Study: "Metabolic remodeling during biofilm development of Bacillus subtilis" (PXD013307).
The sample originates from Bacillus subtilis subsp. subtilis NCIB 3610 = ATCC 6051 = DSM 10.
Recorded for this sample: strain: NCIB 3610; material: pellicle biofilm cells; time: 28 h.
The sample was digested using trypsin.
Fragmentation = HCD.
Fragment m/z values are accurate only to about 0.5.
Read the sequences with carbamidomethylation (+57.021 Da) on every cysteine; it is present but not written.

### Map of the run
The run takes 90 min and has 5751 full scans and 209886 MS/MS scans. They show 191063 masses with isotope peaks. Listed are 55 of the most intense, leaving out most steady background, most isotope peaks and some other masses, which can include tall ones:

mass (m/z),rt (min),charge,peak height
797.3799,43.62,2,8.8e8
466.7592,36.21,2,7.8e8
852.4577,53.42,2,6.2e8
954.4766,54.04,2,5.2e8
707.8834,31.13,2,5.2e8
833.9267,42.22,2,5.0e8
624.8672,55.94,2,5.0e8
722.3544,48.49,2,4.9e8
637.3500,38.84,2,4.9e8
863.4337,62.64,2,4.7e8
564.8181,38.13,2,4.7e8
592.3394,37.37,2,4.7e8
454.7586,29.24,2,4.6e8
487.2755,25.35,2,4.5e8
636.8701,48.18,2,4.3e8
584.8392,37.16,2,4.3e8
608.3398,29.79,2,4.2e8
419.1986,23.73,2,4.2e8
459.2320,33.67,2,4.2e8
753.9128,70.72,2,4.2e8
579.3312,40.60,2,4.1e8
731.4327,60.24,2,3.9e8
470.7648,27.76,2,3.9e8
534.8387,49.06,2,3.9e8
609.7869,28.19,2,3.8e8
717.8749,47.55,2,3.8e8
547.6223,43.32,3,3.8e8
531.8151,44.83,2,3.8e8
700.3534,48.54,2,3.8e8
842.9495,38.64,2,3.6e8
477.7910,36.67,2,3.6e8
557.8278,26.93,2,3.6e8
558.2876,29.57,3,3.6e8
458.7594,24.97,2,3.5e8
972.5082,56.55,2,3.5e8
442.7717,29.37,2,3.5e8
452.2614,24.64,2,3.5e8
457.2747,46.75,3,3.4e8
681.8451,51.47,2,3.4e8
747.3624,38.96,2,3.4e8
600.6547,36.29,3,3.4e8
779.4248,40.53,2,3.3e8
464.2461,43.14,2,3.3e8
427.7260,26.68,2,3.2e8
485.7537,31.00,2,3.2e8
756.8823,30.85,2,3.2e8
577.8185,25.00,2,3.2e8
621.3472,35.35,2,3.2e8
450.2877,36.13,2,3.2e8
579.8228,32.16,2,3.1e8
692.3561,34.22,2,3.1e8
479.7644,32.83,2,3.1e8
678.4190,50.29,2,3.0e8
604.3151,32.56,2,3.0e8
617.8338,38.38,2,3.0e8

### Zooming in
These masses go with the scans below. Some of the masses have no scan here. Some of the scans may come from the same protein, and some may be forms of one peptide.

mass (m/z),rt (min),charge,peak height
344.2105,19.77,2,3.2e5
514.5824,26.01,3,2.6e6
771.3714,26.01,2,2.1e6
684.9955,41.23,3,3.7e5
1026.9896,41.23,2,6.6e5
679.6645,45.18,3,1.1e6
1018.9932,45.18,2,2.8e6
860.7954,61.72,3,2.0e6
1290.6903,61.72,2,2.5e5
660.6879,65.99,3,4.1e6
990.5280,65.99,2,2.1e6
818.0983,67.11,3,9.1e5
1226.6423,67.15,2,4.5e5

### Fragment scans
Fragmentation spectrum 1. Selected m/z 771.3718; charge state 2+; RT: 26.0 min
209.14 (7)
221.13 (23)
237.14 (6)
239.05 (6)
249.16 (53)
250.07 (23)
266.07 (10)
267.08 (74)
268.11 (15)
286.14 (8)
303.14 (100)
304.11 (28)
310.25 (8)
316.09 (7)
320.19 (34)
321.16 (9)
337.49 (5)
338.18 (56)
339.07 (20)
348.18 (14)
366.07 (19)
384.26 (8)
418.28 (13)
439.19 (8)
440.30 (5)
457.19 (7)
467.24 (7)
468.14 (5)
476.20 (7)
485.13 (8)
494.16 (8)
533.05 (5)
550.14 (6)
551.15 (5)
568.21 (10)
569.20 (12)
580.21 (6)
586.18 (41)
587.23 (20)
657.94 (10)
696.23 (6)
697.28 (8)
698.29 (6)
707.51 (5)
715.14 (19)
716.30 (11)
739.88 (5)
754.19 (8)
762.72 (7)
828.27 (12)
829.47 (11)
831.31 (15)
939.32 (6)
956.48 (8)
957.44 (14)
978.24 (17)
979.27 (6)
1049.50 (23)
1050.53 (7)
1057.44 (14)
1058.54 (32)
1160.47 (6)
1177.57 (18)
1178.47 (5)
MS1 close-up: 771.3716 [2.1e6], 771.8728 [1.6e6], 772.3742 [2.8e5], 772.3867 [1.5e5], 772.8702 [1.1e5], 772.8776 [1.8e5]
Call: EHAFTQIEPADQR
Reliability: 0.99
Marked peaks: 303.14: y(2) | 418.28: y(3) | 715.14: y(6) | 828.27: y(7) | 1057.44: y(9) | 267.08: b(2) | 338.18: b(3) | 485.13: b(4) | 286.14: y(2)-NH3 | 249.16: b(2)-H2O | 320.19: b(3)-H2O | 467.24: b(4)-H2O | 696.23: b(6)-H2O | 239.05: a(2) | 457.19: a(4) | 568.21: b(5)-H2O or y(5)-H2O | 569.20: y(5)-NH3 or b(5)-NH3 | 586.18: y(5) or b(5) | 716.30: y(6) M+1

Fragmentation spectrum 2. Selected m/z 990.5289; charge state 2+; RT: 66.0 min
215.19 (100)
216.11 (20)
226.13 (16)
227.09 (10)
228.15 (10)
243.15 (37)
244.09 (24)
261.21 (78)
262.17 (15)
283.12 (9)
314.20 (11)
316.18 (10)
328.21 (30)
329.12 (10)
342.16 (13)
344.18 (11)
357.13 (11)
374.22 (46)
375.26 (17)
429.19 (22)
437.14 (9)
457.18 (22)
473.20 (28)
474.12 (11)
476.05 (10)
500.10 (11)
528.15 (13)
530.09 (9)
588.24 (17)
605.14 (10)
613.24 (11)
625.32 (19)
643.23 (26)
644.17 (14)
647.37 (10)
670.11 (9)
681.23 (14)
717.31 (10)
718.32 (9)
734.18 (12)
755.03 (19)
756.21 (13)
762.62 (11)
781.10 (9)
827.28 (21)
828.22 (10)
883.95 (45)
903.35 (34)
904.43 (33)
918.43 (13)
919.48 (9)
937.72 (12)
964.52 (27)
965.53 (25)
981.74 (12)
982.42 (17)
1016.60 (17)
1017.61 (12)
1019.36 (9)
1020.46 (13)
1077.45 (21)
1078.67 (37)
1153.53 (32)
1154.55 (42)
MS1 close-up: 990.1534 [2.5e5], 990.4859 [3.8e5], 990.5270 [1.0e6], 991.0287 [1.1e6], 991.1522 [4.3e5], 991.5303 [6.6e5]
Call: TLIEADLAHIWEDVLNK
Reliability: 0.99
Marked peaks: 261.21: y(2) | 374.22: y(3) | 473.20: y(4) | 588.24: y(5) | 717.31: y(6) | 903.35: y(7) | 1016.60: y(8) | 1153.53: y(9) | 883.95: y(15)²⁺ | 215.19: b(2) | 328.21: b(3) | 457.18: b(4) | 528.15: b(5) | 643.23: b(6) | 827.28: b(8) | 964.52: b(9) | 1077.45: b(10) | 243.15: y(2)-H2O | 357.13: y(3)-NH3 | 625.32: b(6)-H2O | 429.19: a(4) | 981.74: prec-H2O²⁺ | 474.12: y(4) M+1 | 644.17: b(6) M+1 | 828.22: b(8) M+1 | 1017.61: y(8) M+1

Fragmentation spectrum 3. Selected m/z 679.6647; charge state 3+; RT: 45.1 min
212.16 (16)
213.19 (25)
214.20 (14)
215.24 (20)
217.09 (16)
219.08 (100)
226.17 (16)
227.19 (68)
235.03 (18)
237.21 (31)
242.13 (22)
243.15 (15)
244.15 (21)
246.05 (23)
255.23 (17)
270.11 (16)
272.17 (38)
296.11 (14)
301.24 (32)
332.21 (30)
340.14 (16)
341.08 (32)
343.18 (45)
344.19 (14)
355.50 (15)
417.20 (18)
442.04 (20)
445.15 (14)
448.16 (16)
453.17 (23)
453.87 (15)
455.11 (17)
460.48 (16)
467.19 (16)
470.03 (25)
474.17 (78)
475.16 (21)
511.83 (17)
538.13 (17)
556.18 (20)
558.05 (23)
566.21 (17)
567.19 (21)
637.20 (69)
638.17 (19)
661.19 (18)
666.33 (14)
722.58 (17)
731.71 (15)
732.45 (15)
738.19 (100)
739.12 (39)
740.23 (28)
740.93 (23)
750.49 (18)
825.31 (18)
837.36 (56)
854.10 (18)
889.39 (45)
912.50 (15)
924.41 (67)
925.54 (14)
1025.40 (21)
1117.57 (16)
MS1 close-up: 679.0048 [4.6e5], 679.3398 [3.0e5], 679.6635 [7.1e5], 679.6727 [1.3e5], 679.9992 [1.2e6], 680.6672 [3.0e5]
Call: FALPEPENNTSVTYMAPR
Reliability: 0.99
Marked peaks: 272.17: y(2) | 343.18: y(3) | 474.17: y(4) | 637.20: y(5) | 738.19: y(6) | 837.36: y(7) | 924.41: y(8) | 1025.40: y(9) | 219.08: b(2) | 332.21: b(3) | 475.16: y(4) M+1 | 638.17: y(5) M+1 | 739.12: y(6) M+1 | 925.54: y(8) M+1

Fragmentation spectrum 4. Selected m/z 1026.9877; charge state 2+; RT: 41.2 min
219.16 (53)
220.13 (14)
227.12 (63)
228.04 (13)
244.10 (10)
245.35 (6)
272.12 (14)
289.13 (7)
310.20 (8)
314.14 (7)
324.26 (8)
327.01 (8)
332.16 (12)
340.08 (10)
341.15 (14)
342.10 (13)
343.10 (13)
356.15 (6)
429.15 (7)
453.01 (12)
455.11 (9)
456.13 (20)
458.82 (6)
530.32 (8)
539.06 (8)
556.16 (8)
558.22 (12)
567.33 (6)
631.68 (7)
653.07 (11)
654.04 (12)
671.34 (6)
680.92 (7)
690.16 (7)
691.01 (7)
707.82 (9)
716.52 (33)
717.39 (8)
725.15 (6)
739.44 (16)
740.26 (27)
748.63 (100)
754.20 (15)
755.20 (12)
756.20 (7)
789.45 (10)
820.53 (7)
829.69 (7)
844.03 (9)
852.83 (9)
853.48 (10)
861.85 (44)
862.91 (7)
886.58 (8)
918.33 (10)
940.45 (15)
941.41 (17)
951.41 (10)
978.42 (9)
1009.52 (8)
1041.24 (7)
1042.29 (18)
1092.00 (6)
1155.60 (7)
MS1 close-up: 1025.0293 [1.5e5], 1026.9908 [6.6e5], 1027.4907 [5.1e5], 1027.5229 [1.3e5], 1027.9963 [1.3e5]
Relative to scan 3, this peptide measures about 15.99 Da heavier. Shared peaks include scan 3's b(2), b(3) and y(2). Moved by the same mass: scan 3's y(6) to 754.20, y(7) to 853.48, y(8) to 940.45.
Call: FALPEPENNTSVTYM[+15.9949]APR
Reliability: 0.99
Marked peaks: 272.12: y(2) | 754.20: y(6) | 853.48: y(7) | 940.45: y(8) | 1155.60: y(10) | 748.63: y(13)²⁺ | 861.85: y(15)²⁺ | 918.33: y(16)²⁺ | 219.16: b(2) | 332.16: b(3) | 429.15: b(4) | 558.22: b(5) | 739.44: y(13)-H2O²⁺ | 314.14: b(3)-H2O | 530.32: a(5)

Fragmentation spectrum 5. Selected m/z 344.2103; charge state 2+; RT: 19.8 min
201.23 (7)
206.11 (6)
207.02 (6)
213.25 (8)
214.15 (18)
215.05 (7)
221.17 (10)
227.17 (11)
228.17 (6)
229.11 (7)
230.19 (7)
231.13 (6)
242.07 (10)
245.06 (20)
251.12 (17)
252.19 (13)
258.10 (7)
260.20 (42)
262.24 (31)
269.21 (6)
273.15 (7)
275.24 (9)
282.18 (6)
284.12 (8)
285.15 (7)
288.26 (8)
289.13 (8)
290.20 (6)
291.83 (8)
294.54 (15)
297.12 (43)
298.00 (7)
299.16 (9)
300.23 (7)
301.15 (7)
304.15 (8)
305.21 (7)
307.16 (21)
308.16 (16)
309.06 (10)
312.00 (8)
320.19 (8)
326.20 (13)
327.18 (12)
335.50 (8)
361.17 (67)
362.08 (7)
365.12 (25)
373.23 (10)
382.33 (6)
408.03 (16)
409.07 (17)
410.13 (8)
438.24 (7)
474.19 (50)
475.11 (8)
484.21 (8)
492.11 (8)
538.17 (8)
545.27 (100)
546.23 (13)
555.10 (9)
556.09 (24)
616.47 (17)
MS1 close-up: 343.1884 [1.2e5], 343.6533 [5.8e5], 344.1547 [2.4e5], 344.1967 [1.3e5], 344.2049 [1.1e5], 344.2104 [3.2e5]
Call: AAALVSR
Reliability: 0.80
Marked peaks: 262.24: y(2) | 361.17: y(3) | 474.19: y(4) | 545.27: y(5) | 616.47: y(6) | 214.15: b(3) | 245.06: y(2)-NH3 | 335.50: prec-H2O²⁺ | 362.08: y(3) M+1 | 475.11: y(4) M+1 | 546.23: y(5) M+1

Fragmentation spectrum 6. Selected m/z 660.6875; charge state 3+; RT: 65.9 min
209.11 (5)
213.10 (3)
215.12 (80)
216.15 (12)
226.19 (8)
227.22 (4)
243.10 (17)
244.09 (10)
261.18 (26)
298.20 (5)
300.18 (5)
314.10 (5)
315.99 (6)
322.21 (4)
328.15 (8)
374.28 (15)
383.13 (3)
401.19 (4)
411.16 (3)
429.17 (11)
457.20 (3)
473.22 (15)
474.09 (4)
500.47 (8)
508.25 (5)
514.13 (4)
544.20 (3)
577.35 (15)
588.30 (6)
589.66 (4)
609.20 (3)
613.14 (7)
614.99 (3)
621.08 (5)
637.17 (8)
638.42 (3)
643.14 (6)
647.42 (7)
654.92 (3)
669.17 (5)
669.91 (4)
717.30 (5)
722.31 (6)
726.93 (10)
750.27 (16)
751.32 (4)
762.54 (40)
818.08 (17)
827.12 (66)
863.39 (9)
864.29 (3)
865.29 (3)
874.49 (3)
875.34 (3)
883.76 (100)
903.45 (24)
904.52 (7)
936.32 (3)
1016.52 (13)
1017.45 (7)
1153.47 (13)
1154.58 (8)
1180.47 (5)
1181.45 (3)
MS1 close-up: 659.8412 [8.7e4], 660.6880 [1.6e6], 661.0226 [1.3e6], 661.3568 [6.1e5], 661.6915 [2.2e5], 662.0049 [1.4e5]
The same neutral mass as scan 2, in a different charge state and at about the same time. The peaks in common include scan 2's y(3), y(4), y(5), y(6), y(7), y(8), y(9) and y(15)²⁺.
Call: TLIEADLAHIWEDVLNK
Reliability: 0.99
Marked peaks: 261.18: y(2) | 374.28: y(3) | 473.22: y(4) | 588.30: y(5) | 717.30: y(6) | 903.45: y(7) | 1016.52: y(8) | 1153.47: y(9) | 577.35: y(9)²⁺ | 726.93: y(12)²⁺ | 762.54: y(13)²⁺ | 827.12: y(14)²⁺ | 883.76: y(15)²⁺ | 215.12: b(2) | 328.15: b(3) | 457.20: b(4) | 243.10: y(2)-H2O | 818.08: y(14)-H2O²⁺ | 300.18: a(3) | 429.17: a(4) | 474.09: y(4) M+1 | 904.52: y(7) M+1 | 1017.45: y(8) M+1 | 1154.58: y(9) M+1

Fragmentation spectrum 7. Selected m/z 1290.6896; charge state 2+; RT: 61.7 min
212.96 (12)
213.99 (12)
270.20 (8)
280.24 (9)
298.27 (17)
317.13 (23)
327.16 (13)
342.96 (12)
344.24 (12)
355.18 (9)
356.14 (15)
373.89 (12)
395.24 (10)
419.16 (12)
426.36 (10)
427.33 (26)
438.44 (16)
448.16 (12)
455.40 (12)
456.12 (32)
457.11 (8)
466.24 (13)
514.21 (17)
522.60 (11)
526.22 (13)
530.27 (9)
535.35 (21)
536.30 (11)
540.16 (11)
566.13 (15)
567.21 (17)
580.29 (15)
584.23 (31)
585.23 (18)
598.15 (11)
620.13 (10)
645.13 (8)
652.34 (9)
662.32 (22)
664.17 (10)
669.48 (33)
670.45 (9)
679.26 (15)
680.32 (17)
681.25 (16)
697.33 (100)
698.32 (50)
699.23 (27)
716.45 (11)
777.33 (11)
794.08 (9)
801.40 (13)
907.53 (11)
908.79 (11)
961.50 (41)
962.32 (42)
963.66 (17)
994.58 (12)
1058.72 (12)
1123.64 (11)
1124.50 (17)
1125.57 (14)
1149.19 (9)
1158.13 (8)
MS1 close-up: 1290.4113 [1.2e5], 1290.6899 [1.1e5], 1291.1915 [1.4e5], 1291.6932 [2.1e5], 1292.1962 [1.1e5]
Call: KLNVELPLSEVFSYPTVESMAVK
Reliability: 0.99
Marked peaks: 317.13: y(3) | 448.16: y(4) | 535.35: y(5) | 664.17: y(6) | 961.50: y(9) | 1124.50: y(10) | 356.14: b(3) | 584.23: b(5) | 697.33: b(6) | 907.53: b(8) | 994.58: b(9) | 1123.64: b(10) | 567.21: b(5)-NH3 | 679.26: b(6)-H2O | 680.32: b(6)-NH3 | 777.33: b(7)-NH3 | 427.33: a(4) | 698.32: b(6) M+1 | 1125.57: y(10) M+1

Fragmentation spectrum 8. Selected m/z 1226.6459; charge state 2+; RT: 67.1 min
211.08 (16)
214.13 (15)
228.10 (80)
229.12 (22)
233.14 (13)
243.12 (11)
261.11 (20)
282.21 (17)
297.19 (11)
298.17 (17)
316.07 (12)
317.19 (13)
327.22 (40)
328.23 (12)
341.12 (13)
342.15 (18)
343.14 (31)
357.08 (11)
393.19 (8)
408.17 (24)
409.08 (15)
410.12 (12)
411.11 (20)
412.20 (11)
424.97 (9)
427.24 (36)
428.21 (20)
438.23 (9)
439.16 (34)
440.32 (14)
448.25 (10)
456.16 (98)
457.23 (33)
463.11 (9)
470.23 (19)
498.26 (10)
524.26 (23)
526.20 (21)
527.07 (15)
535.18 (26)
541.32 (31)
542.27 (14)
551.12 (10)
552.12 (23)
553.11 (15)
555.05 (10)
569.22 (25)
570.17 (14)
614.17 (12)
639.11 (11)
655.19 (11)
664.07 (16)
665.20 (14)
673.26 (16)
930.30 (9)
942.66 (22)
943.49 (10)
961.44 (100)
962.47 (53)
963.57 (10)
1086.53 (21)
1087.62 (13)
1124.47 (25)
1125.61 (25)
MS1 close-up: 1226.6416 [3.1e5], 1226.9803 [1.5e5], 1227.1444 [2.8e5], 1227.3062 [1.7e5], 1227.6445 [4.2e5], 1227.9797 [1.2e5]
Compared with scan 7, this peptide measures about 128.09 Da lighter. Recurring here: scan 7's y(3), y(4), y(5), y(9) and y(10). Moved by the same mass: that scan's b(3) to 228.10 (b(2) here), b(5) to 456.16 (b(4) here), b(6) to 569.22 (b(5) here).
Call: LNVELPLSEVFSYPTVESMAVK
Reliability: 0.90
Marked peaks: 317.19: y(3) | 448.25: y(4) | 535.18: y(5) | 961.44: y(9) | 1124.47: y(10) | 228.10: b(2) | 327.22: b(3) | 456.16: b(4) | 569.22: b(5) | 211.08: b(2)-NH3 | 438.23: b(4)-H2O | 439.16: b(4)-NH3 | 541.32: a(5) | 457.23: b(4) M+1 | 962.47: y(9) M+1

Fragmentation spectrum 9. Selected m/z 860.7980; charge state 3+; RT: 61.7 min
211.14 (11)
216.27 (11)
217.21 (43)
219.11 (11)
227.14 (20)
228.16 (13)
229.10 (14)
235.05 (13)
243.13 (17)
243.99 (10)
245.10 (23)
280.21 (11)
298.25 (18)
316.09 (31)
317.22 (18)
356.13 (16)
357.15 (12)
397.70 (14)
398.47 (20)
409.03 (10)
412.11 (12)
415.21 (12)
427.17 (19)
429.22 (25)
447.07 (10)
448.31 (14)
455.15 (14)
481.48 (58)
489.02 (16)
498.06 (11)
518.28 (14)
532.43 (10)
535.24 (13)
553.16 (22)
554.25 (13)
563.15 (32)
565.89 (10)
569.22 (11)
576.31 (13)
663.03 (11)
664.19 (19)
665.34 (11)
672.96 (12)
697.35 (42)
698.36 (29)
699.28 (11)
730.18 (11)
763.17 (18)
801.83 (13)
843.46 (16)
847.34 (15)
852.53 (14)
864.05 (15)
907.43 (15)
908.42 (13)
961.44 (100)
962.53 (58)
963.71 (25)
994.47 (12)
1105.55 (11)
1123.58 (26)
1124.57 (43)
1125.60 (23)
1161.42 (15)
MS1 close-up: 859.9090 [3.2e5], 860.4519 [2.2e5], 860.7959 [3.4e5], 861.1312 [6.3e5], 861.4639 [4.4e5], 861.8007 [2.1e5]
Same neutral mass as scan 7, at another charge and at about the same time. The peaks in common include scan 7's b(8), b(9), b(10), y(4), y(5), y(6), y(9) and y(10).
Call: KLNVELPLSEVFSYPTVESMAVK
Reliability: 0.99
Marked peaks: 448.31: y(4) | 535.24: y(5) | 664.19: y(6) | 763.17: y(7) | 961.44: y(9) | 481.48: y(9)²⁺ | 1124.57: y(10) | 563.15: y(10)²⁺ | 356.13: b(3) | 455.15: b(4) | 697.35: b(6) | 397.70: b(7)²⁺ | 907.43: b(8) | 994.47: b(9) | 1123.58: b(10) | 229.10: y(2)-NH3 | 847.34: y(8)-NH3 | 1105.55: b(10)-H2O | 962.53: y(9) M+1 | 1125.60: y(10) M+1

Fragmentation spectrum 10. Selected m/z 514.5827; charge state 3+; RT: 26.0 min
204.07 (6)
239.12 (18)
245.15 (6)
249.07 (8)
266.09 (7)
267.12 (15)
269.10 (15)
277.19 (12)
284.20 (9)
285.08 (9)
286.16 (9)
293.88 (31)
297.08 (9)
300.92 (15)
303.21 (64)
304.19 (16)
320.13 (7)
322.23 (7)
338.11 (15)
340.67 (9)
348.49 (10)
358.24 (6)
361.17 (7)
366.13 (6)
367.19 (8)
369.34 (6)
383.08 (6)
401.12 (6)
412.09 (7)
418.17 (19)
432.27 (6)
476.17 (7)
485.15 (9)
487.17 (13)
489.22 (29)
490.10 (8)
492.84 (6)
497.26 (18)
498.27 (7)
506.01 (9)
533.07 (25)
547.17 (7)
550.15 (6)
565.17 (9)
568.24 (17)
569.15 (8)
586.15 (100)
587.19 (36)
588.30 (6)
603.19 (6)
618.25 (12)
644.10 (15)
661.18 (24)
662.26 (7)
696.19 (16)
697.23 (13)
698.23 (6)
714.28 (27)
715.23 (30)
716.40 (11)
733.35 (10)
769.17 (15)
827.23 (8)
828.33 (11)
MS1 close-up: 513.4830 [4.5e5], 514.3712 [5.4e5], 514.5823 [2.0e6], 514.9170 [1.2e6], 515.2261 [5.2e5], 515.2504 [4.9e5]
The same neutral mass as scan 1, at another charge and at about the same time. Recurring here: that scan's b(2), b(3), b(4), y(2), y(3), y(6) and y(7).
Call: EHAFTQIEPADQR
Reliability: 0.99
Marked peaks: 303.21: y(2) | 418.17: y(3) | 489.22: y(4) | 245.15: y(4)²⁺ | 715.23: y(6) | 828.33: y(7) | 267.12: b(2) | 338.11: b(3) | 485.15: b(4) | 714.28: b(6) | 286.16: y(2)-NH3 | 401.12: y(3)-NH3 | 249.07: b(2)-H2O | 320.13: b(3)-H2O | 239.12: a(2) | 293.88: b(5)²⁺ or y(5)²⁺ | 568.24: b(5)-H2O or y(5)-H2O | 586.15: b(5) or y(5) | 490.10: y(4) M+1 | 716.40: y(6) M+1

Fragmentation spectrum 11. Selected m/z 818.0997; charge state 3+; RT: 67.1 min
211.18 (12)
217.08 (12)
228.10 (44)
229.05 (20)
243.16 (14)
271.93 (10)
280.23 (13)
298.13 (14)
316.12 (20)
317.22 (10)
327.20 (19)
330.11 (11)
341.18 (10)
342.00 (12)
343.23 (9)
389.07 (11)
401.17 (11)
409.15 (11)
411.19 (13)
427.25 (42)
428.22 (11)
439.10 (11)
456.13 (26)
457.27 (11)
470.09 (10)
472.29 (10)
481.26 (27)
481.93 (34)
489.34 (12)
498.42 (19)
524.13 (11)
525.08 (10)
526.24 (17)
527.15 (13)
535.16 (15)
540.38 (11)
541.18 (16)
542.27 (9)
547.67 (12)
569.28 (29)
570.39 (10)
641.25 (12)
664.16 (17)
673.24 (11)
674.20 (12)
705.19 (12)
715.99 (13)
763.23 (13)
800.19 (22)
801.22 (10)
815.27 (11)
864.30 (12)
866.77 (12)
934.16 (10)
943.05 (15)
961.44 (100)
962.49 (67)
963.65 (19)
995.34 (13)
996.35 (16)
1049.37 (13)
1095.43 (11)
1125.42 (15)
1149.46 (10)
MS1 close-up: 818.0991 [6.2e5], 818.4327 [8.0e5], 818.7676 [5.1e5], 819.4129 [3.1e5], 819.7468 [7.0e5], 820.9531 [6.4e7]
The same neutral mass as scan 8, in a different charge state and at about the same time. Shared peaks include scan 8's b(2), b(3), b(4), b(5), y(5) and y(9).
Call: LNVELPLSEVFSYPTVESMAVK
Reliability: 0.99
Marked peaks: 535.16: y(5) | 664.16: y(6) | 763.23: y(7) | 864.30: y(8) | 961.44: y(9) | 481.26: y(9)²⁺ | 228.10: b(2) | 327.20: b(3) | 456.13: b(4) | 569.28: b(5) | 439.10: b(4)-NH3 | 457.27: b(4) M+1 | 570.39: b(5) M+1 | 962.49: y(9) M+1

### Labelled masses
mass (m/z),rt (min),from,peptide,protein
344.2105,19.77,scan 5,AAALVSR (uncertain),"ppsB, if the peptide is right"
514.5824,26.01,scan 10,EHAFTQIEPADQR,ppsB
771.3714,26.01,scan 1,EHAFTQIEPADQR,ppsB
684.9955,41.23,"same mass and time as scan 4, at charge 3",FALPEPENNTSVTYM[+15.9949]APR,ppsB
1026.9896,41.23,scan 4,FALPEPENNTSVTYM[+15.9949]APR,ppsB
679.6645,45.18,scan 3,FALPEPENNTSVTYMAPR,ppsB
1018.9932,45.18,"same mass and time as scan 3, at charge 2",FALPEPENNTSVTYMAPR,ppsB
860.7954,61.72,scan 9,KLNVELPLSEVFSYPTVESMAVK,ppsB
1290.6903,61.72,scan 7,KLNVELPLSEVFSYPTVESMAVK,ppsB
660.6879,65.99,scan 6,TLIEADLAHIWEDVLNK,ppsB
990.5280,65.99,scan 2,TLIEADLAHIWEDVLNK,ppsB
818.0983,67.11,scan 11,LNVELPLSEVFSYPTVESMAVK,ppsB
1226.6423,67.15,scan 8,LNVELPLSEVFSYPTVESMAVK,ppsB

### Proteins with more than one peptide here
- Scans 1, 2, 3, 4, 6, 7, 8, 9, 10 and 11: 5 peptides of Plipastatin synthase subunit B (ppsB, P39846). These scans cover residues 950-984, 1013-1035 and 1041-1053 of its 2560 residues. Scan 5 may belong here too.